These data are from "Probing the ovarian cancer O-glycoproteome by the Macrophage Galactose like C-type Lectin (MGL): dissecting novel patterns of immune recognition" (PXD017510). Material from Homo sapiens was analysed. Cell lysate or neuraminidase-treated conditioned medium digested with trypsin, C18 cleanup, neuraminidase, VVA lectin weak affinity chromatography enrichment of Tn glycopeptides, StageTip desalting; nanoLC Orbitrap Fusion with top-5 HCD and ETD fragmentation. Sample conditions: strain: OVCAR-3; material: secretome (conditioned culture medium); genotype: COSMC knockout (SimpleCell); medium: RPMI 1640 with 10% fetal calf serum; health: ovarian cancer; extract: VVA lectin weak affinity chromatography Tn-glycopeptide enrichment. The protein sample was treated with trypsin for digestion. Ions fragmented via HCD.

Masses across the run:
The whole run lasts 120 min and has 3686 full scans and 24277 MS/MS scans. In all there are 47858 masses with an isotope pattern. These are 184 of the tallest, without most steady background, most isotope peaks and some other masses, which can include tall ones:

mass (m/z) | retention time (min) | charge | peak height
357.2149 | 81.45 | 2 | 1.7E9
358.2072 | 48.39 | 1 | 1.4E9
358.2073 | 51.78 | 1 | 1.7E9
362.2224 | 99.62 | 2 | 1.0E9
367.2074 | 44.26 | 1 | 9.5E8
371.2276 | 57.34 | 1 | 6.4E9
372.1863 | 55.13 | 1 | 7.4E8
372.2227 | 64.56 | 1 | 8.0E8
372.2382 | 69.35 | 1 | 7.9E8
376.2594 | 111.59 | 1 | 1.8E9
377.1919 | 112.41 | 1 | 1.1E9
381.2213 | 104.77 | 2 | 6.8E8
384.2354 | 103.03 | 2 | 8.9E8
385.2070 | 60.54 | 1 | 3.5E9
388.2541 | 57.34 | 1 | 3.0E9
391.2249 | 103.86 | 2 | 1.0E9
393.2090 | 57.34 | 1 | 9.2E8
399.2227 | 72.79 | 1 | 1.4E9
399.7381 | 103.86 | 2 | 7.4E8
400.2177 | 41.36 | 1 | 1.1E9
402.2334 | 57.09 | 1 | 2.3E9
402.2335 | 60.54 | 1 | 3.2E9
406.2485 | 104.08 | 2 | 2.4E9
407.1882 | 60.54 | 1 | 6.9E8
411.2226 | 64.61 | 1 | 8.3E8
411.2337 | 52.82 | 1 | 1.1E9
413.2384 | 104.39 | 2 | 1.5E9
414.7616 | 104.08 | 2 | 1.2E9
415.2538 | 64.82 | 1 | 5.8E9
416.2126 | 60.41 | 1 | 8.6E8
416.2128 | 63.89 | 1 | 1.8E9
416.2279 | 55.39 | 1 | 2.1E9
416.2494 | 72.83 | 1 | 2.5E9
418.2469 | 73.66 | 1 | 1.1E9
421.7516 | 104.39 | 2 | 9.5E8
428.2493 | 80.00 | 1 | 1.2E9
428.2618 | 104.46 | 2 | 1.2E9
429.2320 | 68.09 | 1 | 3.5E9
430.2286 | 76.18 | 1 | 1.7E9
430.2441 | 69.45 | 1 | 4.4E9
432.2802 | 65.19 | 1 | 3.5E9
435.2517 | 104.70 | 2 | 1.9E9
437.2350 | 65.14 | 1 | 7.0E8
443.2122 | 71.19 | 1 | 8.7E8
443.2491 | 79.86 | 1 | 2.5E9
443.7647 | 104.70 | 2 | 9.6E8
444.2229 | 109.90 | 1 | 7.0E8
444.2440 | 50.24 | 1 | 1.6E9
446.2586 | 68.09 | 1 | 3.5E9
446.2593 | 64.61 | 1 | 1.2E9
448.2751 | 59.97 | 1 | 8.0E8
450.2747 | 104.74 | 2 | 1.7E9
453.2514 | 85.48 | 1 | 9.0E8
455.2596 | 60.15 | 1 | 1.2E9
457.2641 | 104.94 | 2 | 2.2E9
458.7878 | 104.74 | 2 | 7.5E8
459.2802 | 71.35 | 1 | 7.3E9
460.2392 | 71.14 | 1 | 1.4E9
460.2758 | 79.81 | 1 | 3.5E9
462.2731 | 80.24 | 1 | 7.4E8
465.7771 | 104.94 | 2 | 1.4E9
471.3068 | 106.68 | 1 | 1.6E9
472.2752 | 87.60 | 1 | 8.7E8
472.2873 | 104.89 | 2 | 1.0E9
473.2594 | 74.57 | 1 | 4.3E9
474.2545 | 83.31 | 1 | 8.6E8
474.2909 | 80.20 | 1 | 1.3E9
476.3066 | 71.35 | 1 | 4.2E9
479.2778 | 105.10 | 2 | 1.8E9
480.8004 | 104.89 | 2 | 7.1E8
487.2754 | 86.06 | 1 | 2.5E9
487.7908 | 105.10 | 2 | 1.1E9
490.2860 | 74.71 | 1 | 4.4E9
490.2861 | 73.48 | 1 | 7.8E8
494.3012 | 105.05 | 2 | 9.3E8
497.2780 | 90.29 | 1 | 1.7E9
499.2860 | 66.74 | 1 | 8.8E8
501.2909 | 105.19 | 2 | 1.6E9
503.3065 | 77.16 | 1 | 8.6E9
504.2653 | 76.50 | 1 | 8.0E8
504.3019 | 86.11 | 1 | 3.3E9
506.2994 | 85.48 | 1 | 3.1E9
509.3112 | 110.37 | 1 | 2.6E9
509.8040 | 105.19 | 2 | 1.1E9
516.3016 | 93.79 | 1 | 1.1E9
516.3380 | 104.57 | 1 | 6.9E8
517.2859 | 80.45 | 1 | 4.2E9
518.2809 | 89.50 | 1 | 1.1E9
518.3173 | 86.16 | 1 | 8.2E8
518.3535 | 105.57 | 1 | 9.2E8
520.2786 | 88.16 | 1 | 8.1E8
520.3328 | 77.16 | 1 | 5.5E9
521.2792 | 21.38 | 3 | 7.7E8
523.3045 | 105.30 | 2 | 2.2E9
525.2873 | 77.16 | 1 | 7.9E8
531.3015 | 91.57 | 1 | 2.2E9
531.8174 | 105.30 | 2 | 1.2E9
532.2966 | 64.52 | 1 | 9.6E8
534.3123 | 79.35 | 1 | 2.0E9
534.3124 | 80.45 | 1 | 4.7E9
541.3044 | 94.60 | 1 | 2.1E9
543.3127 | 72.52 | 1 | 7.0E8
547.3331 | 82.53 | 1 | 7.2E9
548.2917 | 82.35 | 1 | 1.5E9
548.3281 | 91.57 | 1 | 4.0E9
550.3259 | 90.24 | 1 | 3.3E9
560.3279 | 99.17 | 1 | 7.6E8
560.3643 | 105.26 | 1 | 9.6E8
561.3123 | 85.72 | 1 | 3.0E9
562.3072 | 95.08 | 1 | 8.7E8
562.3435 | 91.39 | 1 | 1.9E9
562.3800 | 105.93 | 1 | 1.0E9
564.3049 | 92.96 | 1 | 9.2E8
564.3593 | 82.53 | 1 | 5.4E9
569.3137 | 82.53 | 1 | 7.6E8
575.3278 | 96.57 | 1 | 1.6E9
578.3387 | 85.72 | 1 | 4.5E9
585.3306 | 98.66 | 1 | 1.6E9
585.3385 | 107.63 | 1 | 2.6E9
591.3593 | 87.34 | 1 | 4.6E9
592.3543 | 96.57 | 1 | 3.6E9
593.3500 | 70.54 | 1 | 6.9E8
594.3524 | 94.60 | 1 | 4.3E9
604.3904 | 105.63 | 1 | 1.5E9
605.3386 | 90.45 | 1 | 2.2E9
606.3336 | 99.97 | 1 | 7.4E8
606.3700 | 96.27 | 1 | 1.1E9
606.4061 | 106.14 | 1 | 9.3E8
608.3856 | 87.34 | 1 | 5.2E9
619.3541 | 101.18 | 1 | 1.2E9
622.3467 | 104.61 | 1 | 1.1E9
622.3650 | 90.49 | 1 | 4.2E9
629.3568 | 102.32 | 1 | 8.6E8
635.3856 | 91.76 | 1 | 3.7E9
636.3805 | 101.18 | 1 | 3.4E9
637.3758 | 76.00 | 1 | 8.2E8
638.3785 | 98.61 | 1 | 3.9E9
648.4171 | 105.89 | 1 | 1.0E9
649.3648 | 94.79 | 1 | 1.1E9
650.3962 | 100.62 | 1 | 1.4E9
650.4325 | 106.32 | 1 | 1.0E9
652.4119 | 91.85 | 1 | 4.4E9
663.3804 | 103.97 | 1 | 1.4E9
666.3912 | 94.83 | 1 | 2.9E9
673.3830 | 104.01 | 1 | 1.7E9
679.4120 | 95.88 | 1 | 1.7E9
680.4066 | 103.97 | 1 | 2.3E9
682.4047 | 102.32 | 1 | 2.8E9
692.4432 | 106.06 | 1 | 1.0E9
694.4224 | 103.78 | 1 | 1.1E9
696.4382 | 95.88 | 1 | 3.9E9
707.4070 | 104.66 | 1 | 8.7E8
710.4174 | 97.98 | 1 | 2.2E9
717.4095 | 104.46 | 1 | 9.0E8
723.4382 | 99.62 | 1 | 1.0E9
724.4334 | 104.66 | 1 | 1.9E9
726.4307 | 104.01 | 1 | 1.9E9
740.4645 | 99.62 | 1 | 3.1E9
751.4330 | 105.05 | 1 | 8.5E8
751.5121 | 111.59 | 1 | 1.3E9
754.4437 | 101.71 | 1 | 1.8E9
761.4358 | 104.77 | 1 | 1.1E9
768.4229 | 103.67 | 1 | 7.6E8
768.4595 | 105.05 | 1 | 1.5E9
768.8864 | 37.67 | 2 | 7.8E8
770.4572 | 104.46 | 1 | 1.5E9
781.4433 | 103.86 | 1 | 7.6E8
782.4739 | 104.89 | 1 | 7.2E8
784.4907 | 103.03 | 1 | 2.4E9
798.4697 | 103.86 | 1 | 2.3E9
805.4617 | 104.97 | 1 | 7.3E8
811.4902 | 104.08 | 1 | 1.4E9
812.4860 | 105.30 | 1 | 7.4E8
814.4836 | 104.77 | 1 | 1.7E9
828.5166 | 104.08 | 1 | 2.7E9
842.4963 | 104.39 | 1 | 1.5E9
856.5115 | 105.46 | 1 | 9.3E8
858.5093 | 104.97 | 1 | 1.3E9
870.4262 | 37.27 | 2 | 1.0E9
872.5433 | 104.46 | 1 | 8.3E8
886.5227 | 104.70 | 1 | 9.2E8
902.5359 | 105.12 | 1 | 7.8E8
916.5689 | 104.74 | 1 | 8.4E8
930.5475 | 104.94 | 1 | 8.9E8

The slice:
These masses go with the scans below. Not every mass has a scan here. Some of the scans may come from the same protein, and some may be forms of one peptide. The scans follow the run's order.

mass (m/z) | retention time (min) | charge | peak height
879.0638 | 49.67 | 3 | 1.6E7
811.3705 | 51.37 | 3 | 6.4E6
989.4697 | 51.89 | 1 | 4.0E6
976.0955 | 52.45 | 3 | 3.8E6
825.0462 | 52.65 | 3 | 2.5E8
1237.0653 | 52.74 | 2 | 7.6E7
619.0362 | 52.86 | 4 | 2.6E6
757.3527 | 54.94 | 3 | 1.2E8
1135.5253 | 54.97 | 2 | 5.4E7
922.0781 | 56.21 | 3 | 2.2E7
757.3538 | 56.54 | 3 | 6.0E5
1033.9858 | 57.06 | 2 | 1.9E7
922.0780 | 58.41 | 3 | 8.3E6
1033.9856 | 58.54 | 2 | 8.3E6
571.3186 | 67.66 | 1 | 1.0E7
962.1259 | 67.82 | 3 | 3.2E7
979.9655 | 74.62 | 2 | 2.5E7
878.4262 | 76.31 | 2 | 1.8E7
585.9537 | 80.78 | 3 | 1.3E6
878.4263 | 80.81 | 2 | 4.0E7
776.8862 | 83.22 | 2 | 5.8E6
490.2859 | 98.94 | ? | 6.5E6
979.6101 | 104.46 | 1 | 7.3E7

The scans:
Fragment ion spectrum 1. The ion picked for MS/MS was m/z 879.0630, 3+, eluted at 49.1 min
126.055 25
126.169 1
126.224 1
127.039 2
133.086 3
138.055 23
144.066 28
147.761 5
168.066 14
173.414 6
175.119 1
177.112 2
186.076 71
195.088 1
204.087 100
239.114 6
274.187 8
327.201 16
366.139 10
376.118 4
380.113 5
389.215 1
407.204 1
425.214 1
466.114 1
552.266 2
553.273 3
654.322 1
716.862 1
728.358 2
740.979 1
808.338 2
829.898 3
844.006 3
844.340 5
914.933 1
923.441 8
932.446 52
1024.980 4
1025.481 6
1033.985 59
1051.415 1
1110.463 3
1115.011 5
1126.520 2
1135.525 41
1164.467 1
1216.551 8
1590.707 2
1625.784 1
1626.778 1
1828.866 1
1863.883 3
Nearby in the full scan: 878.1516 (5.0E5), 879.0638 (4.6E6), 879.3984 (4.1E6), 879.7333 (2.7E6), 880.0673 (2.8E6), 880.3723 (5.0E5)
Proposed peptides:
1. HTSVQTTSSGSGPFTDVR with O-linked sugar of composition HexNAc3Hex1 (+771.291 Da) (unlocalised) | 90%
Assigned peaks: oxonium HexNAc fragment (138.06), oxonium HexNAc fragment (144.07), oxonium HexNAc-2H2O (168.07), y1 (175.12), oxonium HexNAc-H2O (186.08), oxonium HexNAc (204.09), b2 (239.11), y2 (274.19), oxonium HexHexNAc (366.14), y3 (389.22), b4-H2O (407.20), b4 (425.21), b5 (553.27), b6 (654.32), Y0++ (932.45), Y1++ (1033.99), b16 (1590.71), y16 (1625.78), y16 13C (1626.78), Y0 (1863.88)

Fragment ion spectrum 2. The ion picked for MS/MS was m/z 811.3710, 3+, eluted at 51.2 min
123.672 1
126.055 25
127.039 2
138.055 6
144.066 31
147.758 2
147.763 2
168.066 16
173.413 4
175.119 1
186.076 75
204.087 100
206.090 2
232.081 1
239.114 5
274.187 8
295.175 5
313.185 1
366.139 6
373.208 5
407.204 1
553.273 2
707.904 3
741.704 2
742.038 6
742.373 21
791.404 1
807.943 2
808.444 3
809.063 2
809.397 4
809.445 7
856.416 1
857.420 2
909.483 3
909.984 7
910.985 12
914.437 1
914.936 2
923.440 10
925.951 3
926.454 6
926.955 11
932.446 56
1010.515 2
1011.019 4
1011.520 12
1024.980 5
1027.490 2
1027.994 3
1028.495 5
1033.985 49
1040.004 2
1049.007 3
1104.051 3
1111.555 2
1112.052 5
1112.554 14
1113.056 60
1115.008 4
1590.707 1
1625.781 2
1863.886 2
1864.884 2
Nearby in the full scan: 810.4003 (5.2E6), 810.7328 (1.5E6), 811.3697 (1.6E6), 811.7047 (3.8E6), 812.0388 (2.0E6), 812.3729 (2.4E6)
Proposed peptides: no reliable match

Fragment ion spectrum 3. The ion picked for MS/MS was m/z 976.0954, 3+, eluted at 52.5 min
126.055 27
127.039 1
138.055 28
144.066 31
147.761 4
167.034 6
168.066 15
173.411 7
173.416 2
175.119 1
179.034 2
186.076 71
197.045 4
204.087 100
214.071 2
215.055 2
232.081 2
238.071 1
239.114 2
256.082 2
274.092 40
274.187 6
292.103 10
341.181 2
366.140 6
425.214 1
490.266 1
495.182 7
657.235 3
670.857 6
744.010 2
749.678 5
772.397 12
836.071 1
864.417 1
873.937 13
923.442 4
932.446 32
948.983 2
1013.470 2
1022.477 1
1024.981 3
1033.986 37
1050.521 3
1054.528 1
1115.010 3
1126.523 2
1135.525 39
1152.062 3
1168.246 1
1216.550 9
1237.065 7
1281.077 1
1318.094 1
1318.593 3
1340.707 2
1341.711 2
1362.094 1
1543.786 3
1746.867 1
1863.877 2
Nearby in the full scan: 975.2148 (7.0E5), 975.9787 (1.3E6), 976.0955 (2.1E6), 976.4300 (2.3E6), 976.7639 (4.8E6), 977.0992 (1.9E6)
Proposed peptides: unknown

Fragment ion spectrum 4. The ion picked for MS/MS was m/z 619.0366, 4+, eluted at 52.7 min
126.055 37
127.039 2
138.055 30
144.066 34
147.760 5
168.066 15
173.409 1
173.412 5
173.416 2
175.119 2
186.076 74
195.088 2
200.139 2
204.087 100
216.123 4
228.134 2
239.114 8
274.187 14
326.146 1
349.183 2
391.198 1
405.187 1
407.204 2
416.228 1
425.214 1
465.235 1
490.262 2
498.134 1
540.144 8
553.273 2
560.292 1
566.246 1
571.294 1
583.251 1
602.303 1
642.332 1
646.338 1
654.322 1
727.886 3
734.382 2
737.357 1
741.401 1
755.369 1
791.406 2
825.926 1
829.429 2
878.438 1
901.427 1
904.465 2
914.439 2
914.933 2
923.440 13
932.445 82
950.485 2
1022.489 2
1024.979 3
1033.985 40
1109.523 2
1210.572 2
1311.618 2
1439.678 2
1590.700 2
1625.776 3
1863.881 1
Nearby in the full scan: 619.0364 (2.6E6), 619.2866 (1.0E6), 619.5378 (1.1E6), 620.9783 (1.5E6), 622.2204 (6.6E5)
Proposed peptides:
1. HTSVQTTSSGSGPFTDVR plus O-linked sugar of composition HexNAc3 (+609.238 Da), site not determined | 90%
Assigned peaks: oxonium HexNAc fragment (138.06), oxonium HexNAc fragment (144.07), oxonium HexNAc-2H2O (168.07), y1 (175.12), oxonium HexNAc-H2O (186.08), VQ-CO internal (200.14), oxonium HexNAc (204.09), VQ internal (228.13), b2 (239.11), y2 (274.19), b3 (326.15), b4-H2O (407.20), b4 (425.21), y4 (490.26), b5 (553.27), b6 (654.32), y6 (734.38), b7-H2O (737.36), b7 (755.37), y7 (791.41), y8 (878.44), Y0++ (932.45), y10 (1022.49), Y1++ (1033.99), y11 (1109.52), y12 (1210.57), y13 (1311.62), y14 (1439.68), b16 (1590.70), y16 (1625.78), Y0 (1863.88)

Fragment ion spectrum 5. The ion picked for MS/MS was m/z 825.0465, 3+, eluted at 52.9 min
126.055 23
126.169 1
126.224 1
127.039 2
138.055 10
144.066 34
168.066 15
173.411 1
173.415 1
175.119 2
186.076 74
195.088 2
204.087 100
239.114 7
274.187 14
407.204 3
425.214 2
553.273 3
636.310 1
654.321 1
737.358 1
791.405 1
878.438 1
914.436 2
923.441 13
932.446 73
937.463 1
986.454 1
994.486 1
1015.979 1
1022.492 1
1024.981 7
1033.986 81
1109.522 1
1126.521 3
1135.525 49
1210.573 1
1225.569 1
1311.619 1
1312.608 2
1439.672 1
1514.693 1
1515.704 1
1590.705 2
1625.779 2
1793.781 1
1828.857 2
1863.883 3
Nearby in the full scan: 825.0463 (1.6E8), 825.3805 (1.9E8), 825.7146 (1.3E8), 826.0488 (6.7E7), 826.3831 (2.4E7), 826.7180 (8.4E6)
Proposed peptides:
1. HTSVQTTSSGSGPFTDVR and O-linked sugar of composition HexNAc3 (+609.238 Da), position not fixed by the fragments | 90%
Assigned peaks: oxonium HexNAc fragment (138.06), oxonium HexNAc fragment (144.07), oxonium HexNAc-2H2O (168.07), y1 (175.12), oxonium HexNAc-H2O (186.08), oxonium HexNAc (204.09), b2 (239.11), y2 (274.19), b4-H2O (407.20), b4 (425.21), b5 (553.27), b6-H2O (636.31), b6 (654.32), b7-H2O (737.36), y7 (791.41), y8 (878.44), Y0++ (932.45), b10 (986.45), y10 (1022.49), Y1++ (1033.99), y11 (1109.52), y12 (1210.57), y13 (1311.62), y14 (1439.67), b16 (1590.71), y16 (1625.78), Y0 (1863.88)

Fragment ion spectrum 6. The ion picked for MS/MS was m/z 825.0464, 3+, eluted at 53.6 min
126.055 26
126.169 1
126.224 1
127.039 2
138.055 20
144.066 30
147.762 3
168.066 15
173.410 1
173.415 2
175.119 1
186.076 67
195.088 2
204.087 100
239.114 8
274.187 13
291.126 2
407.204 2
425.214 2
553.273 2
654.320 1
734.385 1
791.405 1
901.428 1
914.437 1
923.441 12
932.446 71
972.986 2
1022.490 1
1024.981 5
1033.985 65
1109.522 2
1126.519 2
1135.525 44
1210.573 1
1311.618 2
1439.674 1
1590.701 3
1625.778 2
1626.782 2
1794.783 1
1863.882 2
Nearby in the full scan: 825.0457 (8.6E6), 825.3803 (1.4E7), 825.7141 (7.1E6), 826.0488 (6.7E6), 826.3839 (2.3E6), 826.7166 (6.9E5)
Proposed peptides:
1. HTSVQTTSSGSGPFTDVR, carrying O-linked sugar of composition HexNAc3 (+609.238 Da) at an undetermined site | 90%
Assigned peaks: oxonium HexNAc fragment (138.06), oxonium HexNAc fragment (144.07), oxonium HexNAc-2H2O (168.07), y1 (175.12), oxonium HexNAc-H2O (186.08), oxonium HexNAc (204.09), b2 (239.11), y2 (274.19), b4-H2O (407.20), b4 (425.21), b5 (553.27), b6 (654.32), y6 (734.39), y7 (791.41), Y0++ (932.45), y10 (1022.49), Y1++ (1033.99), y11 (1109.52), y12 (1210.57), y13 (1311.62), y14 (1439.67), b16 (1590.70), y16 (1625.78), y16 13C (1626.78), Y0 (1863.88)

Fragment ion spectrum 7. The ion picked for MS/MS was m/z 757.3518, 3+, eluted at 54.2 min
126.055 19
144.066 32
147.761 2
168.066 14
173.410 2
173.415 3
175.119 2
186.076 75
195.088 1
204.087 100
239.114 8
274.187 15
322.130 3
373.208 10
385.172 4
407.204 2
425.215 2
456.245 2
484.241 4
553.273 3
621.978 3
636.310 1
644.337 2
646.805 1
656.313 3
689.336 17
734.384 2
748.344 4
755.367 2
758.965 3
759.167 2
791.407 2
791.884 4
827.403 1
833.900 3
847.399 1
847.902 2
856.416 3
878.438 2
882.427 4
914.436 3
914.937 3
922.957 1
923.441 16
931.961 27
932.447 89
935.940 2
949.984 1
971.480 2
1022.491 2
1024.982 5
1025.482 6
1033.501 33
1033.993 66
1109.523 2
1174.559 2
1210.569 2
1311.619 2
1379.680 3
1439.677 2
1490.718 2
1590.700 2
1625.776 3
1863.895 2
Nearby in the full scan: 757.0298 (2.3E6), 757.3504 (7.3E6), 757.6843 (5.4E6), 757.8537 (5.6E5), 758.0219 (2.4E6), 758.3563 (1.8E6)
Proposed peptides:
1. HTSVQT(hexnac)T(hexnac)SSGSGPFTDVR | 15%
2. HTSVQTT(hexnac)S(hexnac)SGSGPFTDVR | 10%
3. HTSVQTTS(hexnac)S(hexnac)GSGPFTDVR | 10%
The peaks do not settle the modification site.
Assigned peaks (best match): y1 (175.12), b2 (239.11), y2 (274.19), b4-H2O (407.20), b4 (425.22), b5 (553.27), y6 (734.38), y7 (791.41), y8 (878.44), y10 (1022.49), y11 (1109.52)

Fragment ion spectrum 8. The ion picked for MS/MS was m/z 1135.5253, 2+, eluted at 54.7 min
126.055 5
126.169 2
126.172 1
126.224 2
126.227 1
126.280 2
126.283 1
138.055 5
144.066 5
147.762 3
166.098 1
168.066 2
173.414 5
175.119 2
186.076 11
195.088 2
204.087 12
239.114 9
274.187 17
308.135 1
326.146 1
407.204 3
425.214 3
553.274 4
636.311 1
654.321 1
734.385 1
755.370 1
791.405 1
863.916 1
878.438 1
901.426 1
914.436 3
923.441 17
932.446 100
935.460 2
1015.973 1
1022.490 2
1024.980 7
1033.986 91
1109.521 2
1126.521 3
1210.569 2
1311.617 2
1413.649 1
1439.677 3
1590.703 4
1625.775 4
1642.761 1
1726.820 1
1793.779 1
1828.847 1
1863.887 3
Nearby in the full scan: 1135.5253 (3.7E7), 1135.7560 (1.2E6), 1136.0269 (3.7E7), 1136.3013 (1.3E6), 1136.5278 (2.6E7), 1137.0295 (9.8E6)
Proposed peptides:
1. HTSVQT(hexnac)T(hexnac)SSGSGPFTDVR | 25%
2. HTSVQTT(hexnac)S(hexnac)SGSGPFTDVR | 10%
The peaks do not settle the modification site.
Assigned peaks (best match): y1 (175.12), b2 (239.11), y2 (274.19), b3-H2O (308.14), b3 (326.15), b4-H2O (407.20), b4 (425.21), b5 (553.27), y6 (734.39), y7 (791.41), y8 (878.44), y9 (935.46), y10 (1022.49), y11 (1109.52), precursor-H2O++ (1126.52), y12 (1413.65)

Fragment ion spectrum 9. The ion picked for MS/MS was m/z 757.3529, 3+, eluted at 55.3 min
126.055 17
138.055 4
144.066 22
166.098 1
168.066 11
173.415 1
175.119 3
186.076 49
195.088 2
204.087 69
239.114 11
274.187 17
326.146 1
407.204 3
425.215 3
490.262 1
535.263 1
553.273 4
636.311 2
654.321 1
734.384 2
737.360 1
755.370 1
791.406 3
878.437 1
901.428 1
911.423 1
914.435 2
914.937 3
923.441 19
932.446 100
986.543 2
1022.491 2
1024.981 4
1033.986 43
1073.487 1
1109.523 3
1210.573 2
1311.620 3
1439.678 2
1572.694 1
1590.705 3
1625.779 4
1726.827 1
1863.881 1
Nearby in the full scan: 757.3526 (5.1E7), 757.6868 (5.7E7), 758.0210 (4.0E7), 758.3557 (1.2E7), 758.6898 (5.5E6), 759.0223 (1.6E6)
Proposed peptides:
1. HTSVQTTS(hexnac)S(hexnac)GSGPFTDVR | 30%
Assigned peaks: y1 (175.12), b2 (239.11), y2 (274.19), b3 (326.15), b4-H2O (407.20), b4 (425.22), y4 (490.26), b5-H2O (535.26), b5 (553.27), b6-H2O (636.31), b6 (654.32), y6 (734.38), b7-H2O (737.36), b7 (755.37), y7 (791.41), y8 (878.44)

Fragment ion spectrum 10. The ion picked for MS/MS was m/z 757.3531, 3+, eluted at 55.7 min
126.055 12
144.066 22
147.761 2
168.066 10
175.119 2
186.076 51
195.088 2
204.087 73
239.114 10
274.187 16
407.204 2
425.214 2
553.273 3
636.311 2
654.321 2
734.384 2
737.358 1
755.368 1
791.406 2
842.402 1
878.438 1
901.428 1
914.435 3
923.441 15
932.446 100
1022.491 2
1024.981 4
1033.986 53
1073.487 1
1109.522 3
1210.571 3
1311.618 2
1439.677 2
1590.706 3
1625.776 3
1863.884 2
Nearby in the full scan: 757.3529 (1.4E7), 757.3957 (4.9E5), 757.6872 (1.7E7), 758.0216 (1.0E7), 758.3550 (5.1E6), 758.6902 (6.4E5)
Proposed peptides:
1. HTSVQTTS(hexnac)S(hexnac)GSGPFTDVR | 20%
2. HTSVQTTSS(hexnac)GS(hexnac)GPFTDVR | 15%
The peaks do not settle the modification site.
Assigned peaks (best match): y1 (175.12), b2 (239.11), y2 (274.19), b4-H2O (407.20), b4 (425.21), b5 (553.27), b6-H2O (636.31), b6 (654.32), y6 (734.38), b7-H2O (737.36), b7 (755.37), y7 (791.41), y8 (878.44)

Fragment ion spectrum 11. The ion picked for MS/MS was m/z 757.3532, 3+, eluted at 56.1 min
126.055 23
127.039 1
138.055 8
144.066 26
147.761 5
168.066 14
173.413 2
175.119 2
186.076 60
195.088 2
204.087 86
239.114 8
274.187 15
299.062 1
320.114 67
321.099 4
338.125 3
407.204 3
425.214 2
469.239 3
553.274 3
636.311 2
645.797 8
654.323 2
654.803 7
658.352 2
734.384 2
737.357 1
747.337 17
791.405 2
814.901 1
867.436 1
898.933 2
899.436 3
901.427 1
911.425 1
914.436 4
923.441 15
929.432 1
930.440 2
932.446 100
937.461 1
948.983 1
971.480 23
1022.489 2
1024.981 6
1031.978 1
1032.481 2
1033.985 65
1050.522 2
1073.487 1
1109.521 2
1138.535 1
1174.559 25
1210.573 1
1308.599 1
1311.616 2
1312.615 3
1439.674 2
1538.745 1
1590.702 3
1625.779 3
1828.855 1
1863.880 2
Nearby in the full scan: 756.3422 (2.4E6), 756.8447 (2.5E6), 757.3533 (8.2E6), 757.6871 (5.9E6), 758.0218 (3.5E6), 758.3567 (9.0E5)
Proposed peptides:
1. HTSVQTTSSGSGPFTDVR and O-linked sugar of composition HexNAc2 (+406.159 Da), position not fixed by the fragments | 90%
Assigned peaks: oxonium HexNAc fragment (138.06), oxonium HexNAc fragment (144.07), oxonium HexNAc-2H2O (168.07), y1 (175.12), oxonium HexNAc-H2O (186.08), oxonium HexNAc (204.09), b2 (239.11), y2 (274.19), b4-H2O (407.20), b4 (425.21), b5 (553.27), b6-H2O (636.31), b6 (654.32), y6 (734.38), b7-H2O (737.36), y7 (791.41), b9-H2O (911.43), b9 (929.43), Y0++ (932.45), y10 (1022.49), Y1++ (1033.99), b11 (1073.49), y11 (1109.52), y12 (1210.57), y13 (1311.62), y13 13C (1312.62), y14 (1439.67), y15 (1538.75), b16 (1590.70), y16 (1625.78), Y0 (1863.88)

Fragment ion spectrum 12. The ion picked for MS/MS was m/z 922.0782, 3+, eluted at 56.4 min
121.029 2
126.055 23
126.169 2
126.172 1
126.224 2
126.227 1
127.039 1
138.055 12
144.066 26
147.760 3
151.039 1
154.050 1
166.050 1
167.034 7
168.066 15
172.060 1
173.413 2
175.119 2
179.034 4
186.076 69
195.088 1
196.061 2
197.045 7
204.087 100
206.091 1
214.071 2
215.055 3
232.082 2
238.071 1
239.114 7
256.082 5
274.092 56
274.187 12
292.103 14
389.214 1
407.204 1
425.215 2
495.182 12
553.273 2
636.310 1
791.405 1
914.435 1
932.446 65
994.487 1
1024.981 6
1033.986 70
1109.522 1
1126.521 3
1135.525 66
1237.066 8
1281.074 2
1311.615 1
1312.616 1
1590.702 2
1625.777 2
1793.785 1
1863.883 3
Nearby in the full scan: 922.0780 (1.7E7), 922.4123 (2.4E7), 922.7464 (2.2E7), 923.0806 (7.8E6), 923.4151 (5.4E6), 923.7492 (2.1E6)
Proposed peptides:
1. HTSVQTTSSGSGPFTDVR and O-linked sugar of composition HexNAc3NeuAc1 (+900.334 Da), position not fixed by the fragments | 90%
Assigned peaks: oxonium HexNAc fragment (138.06), oxonium HexNAc fragment (144.07), oxonium HexNAc-2H2O (168.07), y1 (175.12), oxonium HexNAc-H2O (186.08), oxonium HexNAc (204.09), b2 (239.11), oxonium NeuAc-H2O (274.09), y2 (274.19), oxonium NeuAc (292.10), y3 (389.21), b4-H2O (407.20), b4 (425.22), b5 (553.27), b6-H2O (636.31), y7 (791.41), Y0++ (932.45), Y1++ (1033.99), y11 (1109.52), y13 (1311.62), y13 13C (1312.62), b16 (1590.70), y16 (1625.78), Y0 (1863.88)

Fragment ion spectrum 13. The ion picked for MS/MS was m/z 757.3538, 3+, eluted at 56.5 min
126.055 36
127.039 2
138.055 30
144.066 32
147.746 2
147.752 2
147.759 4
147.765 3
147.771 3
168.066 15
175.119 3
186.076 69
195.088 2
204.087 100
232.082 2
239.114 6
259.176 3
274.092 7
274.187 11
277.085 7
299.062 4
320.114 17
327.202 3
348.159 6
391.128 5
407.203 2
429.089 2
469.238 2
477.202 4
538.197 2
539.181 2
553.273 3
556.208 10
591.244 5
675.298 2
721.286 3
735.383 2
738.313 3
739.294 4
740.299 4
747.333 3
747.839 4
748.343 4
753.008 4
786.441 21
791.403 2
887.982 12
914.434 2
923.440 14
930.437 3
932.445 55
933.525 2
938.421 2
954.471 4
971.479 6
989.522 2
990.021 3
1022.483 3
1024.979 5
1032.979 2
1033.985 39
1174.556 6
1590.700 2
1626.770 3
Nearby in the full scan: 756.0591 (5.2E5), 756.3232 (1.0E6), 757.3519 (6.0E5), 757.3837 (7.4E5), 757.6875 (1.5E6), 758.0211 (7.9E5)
Proposed peptides:
1. HTSVQT(hexnac)T(hexnac)SSGSGPFTDVR | 10%
2. HTSVQT(hexnac)TS(hexnac)SGSGPFTDVR | 10%
3. HTSVQTT(hexnac)S(hexnac)SGSGPFTDVR | 10%
The peaks do not settle the modification site.
Assigned peaks (best match): y1 (175.12), b2 (239.11), y2 (274.19), b4-H2O (407.20), b5 (553.27), y7 (791.40), y10 (1022.48)

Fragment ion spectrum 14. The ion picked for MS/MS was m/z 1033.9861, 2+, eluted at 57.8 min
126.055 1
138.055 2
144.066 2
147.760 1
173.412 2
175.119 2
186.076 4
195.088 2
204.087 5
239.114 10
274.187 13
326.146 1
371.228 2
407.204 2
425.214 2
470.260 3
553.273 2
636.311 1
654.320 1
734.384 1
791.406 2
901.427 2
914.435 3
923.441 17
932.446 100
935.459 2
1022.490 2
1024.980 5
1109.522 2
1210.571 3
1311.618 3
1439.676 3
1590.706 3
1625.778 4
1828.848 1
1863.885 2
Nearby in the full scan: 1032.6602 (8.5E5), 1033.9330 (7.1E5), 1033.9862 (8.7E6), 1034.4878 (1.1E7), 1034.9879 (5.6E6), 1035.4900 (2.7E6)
Proposed peptides:
1. HTSVQTT(hexnac)SSGSGPFTDVR | 80%
2. HTSVQT(hexnac)TSSGSGPFTDVR | 10%
The peaks do not settle the modification site.
Assigned peaks (best match): y1 (175.12), b2 (239.11), y2 (274.19), b3 (326.15), b4-H2O (407.20), b4 (425.21), b5 (553.27), b6-H2O (636.31), b6 (654.32), y6 (734.38), y7 (791.41), y9 (935.46), y10 (1022.49), precursor-H2O++ (1024.98), y11 (1109.52), y16 (1828.85)

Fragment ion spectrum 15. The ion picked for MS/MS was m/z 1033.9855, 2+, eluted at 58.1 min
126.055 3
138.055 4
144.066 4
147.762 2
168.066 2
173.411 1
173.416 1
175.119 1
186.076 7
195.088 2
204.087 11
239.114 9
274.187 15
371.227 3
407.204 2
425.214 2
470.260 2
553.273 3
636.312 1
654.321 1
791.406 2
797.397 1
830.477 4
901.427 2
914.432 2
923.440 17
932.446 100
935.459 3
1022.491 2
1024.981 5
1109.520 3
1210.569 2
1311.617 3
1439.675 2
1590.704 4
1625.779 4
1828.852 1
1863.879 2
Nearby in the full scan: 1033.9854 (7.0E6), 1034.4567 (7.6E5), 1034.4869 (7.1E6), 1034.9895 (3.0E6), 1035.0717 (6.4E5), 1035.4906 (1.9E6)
Proposed peptides:
1. HTSVQTT(hexnac)SSGSGPFTDVR | 75%
2. HTSVQT(hexnac)TSSGSGPFTDVR | 10%
The peaks do not settle the modification site.
Assigned peaks (best match): y1 (175.12), b2 (239.11), y2 (274.19), b4-H2O (407.20), b4 (425.21), b5 (553.27), b6-H2O (636.31), b6 (654.32), y7 (791.41), y9 (935.46), y10 (1022.49), precursor-H2O++ (1024.98), y11 (1109.52), y16 (1828.85)

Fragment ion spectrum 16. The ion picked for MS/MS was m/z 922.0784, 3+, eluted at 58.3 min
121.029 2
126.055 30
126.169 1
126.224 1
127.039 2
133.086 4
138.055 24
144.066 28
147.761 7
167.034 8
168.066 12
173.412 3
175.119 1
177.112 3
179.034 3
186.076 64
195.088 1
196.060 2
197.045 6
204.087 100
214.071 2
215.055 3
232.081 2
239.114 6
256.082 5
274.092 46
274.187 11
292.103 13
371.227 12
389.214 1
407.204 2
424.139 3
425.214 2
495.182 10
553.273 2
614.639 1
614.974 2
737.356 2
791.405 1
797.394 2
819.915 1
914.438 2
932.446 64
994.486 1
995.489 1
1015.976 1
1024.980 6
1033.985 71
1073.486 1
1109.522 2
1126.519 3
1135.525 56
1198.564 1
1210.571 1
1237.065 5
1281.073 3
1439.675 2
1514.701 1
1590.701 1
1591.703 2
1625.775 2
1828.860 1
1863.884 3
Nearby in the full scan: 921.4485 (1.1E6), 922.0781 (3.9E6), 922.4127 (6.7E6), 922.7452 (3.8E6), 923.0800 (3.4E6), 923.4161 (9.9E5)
Proposed peptides:
1. HTSVQTTSSGSGPFTDVR with O-linked sugar of composition HexNAc3NeuAc1 (+900.334 Da) (unlocalised) | 90%
Assigned peaks: oxonium HexNAc fragment (138.06), oxonium HexNAc fragment (144.07), oxonium HexNAc-2H2O (168.07), y1 (175.12), oxonium HexNAc-H2O (186.08), oxonium HexNAc (204.09), b2 (239.11), oxonium NeuAc-H2O (274.09), y2 (274.19), oxonium NeuAc (292.10), y3 (389.21), b4-H2O (407.20), b4 (425.21), b5 (553.27), b7-H2O (737.36), y7 (791.41), Y0++ (932.45), Y1++ (1033.99), b11 (1073.49), y11 (1109.52), y12 (1210.57), y14 (1439.68), b16 (1590.70), b16 13C (1591.70), y16 (1625.78), Y0 (1863.88)

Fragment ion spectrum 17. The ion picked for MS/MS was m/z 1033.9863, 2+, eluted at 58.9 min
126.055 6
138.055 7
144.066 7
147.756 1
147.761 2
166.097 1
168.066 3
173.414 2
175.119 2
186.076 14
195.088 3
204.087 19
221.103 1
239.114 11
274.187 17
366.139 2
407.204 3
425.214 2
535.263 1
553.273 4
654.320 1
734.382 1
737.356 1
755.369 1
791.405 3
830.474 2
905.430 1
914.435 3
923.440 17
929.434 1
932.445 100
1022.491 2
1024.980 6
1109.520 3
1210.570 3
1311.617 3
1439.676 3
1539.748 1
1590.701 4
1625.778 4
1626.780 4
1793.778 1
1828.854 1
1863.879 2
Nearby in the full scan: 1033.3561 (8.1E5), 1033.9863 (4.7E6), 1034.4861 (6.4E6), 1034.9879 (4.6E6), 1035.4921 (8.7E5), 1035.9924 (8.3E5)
Proposed peptides:
1. HTSVQTTS(hexnac)SGSGPFTDVR | 40%
2. HTSVQTTSSGS(hexnac)GPFTDVR | 30%
3. HTSVQT(hexnac)TSSGSGPFTDVR | 10%
4. HTSVQTT(hexnac)SSGSGPFTDVR | 5%
The peaks do not settle the modification site.
Assigned peaks (best match): y1 (175.12), b2-H2O (221.10), b2 (239.11), y2 (274.19), b4-H2O (407.20), b4 (425.21), b5-H2O (535.26), b5 (553.27), b6 (654.32), y6 (734.38), b7-H2O (737.36), b7 (755.37), y7 (791.41), y10 (1022.49), precursor-H2O++ (1024.98), b16 (1793.78), y16 (1828.85)

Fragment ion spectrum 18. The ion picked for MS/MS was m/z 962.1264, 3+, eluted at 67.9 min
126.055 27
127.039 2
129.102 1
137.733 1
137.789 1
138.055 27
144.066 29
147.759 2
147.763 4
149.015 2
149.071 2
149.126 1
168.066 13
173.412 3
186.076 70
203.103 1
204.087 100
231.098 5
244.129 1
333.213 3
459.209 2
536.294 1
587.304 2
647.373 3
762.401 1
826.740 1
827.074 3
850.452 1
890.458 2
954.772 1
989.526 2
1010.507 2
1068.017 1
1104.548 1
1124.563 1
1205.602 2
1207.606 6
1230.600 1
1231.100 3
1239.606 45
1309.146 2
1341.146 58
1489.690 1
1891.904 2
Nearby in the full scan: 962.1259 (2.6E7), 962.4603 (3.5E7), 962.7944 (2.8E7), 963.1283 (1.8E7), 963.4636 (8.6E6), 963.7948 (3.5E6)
Proposed peptides:
1. TEIDKPSQM(ox)QVTDVQDNSISVK + O-linked sugar of composition HexNAc2 (+406.159 Da) (site open) | 90%
Assigned peaks: y1-H2O (129.10), oxonium HexNAc fragment (138.06), oxonium HexNAc fragment (144.07), oxonium HexNAc-2H2O (168.07), oxonium HexNAc-H2O (186.08), a2 (203.10), oxonium HexNAc (204.09), b2 (231.10), DK internal (244.13), y3 (333.21), b4 (459.21), b5 (587.30), y6 (647.37), y7 (762.40), Y0+++ (826.74), Y0+++ 13C (827.07), y8 (890.46), y9 (989.53), y18++ (1010.51), y19++ (1068.02), y10 (1104.55), y20++ (1124.56), y11 (1205.60), Y0++ (1239.61), Y1++ (1341.15), b13 (1489.69), y17 (1891.90)

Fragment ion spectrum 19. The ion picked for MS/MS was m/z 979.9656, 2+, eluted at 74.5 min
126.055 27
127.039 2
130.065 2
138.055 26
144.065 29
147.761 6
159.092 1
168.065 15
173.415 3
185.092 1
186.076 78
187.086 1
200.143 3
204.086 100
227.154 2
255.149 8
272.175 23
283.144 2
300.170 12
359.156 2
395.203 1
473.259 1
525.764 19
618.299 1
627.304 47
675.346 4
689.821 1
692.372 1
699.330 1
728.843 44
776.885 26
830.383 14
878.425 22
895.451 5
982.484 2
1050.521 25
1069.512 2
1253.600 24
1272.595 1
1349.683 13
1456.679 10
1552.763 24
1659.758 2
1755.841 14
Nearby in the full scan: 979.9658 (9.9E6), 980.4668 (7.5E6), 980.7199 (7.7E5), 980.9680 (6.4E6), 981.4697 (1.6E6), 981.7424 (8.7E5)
Proposed peptides: not identified

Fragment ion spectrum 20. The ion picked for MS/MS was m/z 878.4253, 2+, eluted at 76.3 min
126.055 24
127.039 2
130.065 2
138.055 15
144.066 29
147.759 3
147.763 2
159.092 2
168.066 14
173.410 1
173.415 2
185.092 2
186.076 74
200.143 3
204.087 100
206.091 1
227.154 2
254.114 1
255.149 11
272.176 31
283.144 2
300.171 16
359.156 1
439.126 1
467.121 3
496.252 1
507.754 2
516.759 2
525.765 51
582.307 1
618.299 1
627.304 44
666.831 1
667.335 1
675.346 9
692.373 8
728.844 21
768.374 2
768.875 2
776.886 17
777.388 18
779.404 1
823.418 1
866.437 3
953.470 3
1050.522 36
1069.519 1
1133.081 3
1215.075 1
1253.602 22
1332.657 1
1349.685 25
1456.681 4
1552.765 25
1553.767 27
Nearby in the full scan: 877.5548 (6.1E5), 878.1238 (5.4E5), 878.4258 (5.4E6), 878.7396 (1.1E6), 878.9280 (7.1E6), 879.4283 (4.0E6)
Proposed peptides:
1. WLPSSSPVTGYR and O-linked sugar of composition HexNAc2 (+406.159 Da), position not fixed by the fragments | 90%
Assigned peaks: oxonium HexNAc fragment (138.06), oxonium HexNAc fragment (144.07), imm(W) (159.09), oxonium HexNAc-2H2O (168.07), PS internal (185.09), oxonium HexNAc-H2O (186.08), oxonium HexNAc (204.09), a2 (272.18), b2 (300.17), PSSS internal (359.16), y4 (496.25), y10-H2O++ (516.76), y10++ (525.77), y11++ (582.31), y6-NH3 (675.35), y6 (692.37), Y1++ (776.89), Y1++ 13C (777.39), y7 (779.40), y8 (866.44), y9 (953.47), y10 (1050.52), Y0 (1349.69), Y1 (1552.77), Y1 13C (1553.77)

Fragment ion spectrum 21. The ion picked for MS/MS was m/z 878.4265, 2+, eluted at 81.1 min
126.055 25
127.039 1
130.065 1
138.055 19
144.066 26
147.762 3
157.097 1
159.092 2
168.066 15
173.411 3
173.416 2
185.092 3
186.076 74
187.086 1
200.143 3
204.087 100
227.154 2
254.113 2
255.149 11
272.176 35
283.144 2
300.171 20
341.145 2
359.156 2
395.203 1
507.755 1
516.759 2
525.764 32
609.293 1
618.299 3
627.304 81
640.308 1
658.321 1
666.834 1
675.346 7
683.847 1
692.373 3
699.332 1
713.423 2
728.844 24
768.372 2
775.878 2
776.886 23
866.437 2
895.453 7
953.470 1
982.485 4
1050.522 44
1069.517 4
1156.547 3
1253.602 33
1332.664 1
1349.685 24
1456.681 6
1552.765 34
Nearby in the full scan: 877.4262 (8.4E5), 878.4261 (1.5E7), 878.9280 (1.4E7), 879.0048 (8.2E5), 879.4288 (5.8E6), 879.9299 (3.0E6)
Proposed peptides:
1. WLPSSSPVTGYR and O-linked sugar of composition HexNAc2 (+406.159 Da), position not fixed by the fragments | 90%
Assigned peaks: oxonium HexNAc fragment (138.06), oxonium HexNAc fragment (144.07), PS-CO internal (157.10), imm(W) (159.09), oxonium HexNAc-2H2O (168.07), PS internal (185.09), oxonium HexNAc-H2O (186.08), oxonium HexNAc (204.09), a2 (272.18), b2 (300.17), PSSS internal (359.16), y3 (395.20), y10-H2O++ (516.76), y10++ (525.76), b6-H2O (640.31), b6 (658.32), y6-NH3 (675.35), y6 (692.37), Y1++ (776.89), y8 (866.44), y9 (953.47), y10 (1050.52), Y0 (1349.69), Y1 (1552.77)

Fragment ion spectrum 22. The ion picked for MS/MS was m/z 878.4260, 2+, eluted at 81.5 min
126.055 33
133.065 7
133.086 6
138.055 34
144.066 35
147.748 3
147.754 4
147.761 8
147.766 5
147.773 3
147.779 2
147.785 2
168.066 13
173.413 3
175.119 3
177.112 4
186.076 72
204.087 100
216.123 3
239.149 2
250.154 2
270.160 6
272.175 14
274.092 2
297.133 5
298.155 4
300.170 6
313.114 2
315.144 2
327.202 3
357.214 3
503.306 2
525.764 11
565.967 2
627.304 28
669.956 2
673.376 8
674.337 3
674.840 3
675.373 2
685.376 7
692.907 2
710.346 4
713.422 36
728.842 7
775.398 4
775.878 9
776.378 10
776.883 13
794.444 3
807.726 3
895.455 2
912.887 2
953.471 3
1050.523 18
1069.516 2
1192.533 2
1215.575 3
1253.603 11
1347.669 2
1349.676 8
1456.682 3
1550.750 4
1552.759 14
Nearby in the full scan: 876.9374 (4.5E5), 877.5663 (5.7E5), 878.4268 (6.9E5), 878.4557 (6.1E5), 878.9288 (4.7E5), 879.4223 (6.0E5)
Proposed peptides: no peptide assigned

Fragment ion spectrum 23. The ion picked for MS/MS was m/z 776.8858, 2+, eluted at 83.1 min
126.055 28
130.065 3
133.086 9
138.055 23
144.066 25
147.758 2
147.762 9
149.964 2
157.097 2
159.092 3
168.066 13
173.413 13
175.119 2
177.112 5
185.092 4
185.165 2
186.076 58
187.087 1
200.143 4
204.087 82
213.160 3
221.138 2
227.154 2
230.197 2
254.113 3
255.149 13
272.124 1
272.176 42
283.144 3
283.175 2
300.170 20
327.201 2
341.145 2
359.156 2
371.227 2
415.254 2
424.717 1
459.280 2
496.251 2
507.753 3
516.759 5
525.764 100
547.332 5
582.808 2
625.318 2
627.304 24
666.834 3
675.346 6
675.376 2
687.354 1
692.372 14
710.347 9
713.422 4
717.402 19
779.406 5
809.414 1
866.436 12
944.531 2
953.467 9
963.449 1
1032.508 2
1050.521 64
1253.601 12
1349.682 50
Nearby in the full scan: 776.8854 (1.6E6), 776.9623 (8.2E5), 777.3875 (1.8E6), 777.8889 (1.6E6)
Proposed peptides:
1. WLPSSSPVTGYR and O-linked sugar of composition HexNAc1 (+203.079 Da), position not fixed by the fragments | 90%
Assigned peaks: oxonium HexNAc fragment (138.06), oxonium HexNAc fragment (144.07), PS-CO internal (157.10), imm(W) (159.09), oxonium HexNAc-2H2O (168.07), y1 (175.12), PS internal (185.09), oxonium HexNAc-H2O (186.08), oxonium HexNAc (204.09), PSS-H2O internal (254.11), PSS internal (272.12), a2 (272.18), b2 (300.17), PSSS internal (359.16), y8-H2O++ (424.72), y4 (496.25), y10-H2O++ (516.76), y10++ (525.76), y6-NH3 (675.35), y6 (692.37), y7 (779.41), y8 (866.44), y9 (953.47), y10-H2O (1032.51), y10 (1050.52), Y0 (1349.68)

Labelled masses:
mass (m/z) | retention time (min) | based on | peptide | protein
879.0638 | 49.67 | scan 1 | HTSVQTTSSGSGPFTDVR with O-linked sugar of composition HexNAc3Hex1 (+771.291 Da); the site is not settled | FN1
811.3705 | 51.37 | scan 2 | unassigned | -
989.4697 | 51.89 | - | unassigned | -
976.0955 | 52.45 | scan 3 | unassigned | -
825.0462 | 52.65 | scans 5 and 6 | HTSVQTTSSGSGPFTDVR + O-linked sugar of composition HexNAc3 (+609.238 Da) (site open) | FN1
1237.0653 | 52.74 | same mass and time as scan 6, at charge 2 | HTSVQTTSSGSGPFTDVR, carrying O-linked sugar of composition HexNAc3 (+609.238 Da) at an undetermined site | FN1
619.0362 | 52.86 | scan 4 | HTSVQTTSSGSGPFTDVR plus O-linked sugar of composition HexNAc3 (+609.238 Da), site not determined | FN1
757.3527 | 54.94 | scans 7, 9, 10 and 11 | HTSVQTTSSGSGPFTDVR and O-linked sugar of composition HexNAc2 (+406.159 Da), position not fixed by the fragments | FN1
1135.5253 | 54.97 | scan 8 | HTSVQT(hexnac)T(hexnac)SSGSGPFTDVR (only a guess) | FN1, if the peptide is right
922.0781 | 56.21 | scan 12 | HTSVQTTSSGSGPFTDVR with O-linked sugar of composition HexNAc3NeuAc1 (+900.334 Da); the site is not settled | FN1
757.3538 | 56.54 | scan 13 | HTSVQT(hexnac)T(hexnac)SSGSGPFTDVR (only a guess) | FN1, if the peptide is right
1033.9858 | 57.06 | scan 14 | HTSVQTT(hexnac)SSGSGPFTDVR (site uncertain) | FN1
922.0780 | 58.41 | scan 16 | HTSVQTTSSGSGPFTDVR and O-linked sugar of composition HexNAc3NeuAc1 (+900.334 Da), position not fixed by the fragments | FN1
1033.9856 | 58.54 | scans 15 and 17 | HTSVQTT(hexnac)SSGSGPFTDVR (site uncertain) | FN1
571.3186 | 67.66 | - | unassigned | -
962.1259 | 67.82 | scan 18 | TEIDKPSQM(ox)QVTDVQDNSISVK + O-linked sugar of composition HexNAc2 (+406.159 Da) (site open) | FN1
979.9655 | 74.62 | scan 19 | unassigned | -
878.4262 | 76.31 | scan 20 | WLPSSSPVTGYR and O-linked sugar of composition HexNAc2 (+406.159 Da), position not fixed by the fragments | FN1
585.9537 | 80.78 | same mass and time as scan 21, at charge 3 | WLPSSSPVTGYR + O-linked sugar of composition HexNAc2 (+406.159 Da) (site open) | FN1
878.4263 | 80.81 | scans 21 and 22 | WLPSSSPVTGYR, carrying O-linked sugar of composition HexNAc2 (+406.159 Da) at an undetermined site | FN1
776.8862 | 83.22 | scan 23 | WLPSSSPVTGYR, carrying O-linked sugar of composition HexNAc1 (+203.079 Da) at an undetermined site | FN1
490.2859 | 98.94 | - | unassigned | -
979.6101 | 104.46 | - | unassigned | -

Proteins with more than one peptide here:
- Scans 1, 4, 5, 6, 11, 12, 14, 15, 16, 17, 18, 20, 21 and 23: 3 peptides of Fibronectin (FN1, P02751). These scans cover residues 273-290 and 1631-1664 of its 2477 residues. Scans 7, 8, 9, 10 and 13 may belong here too.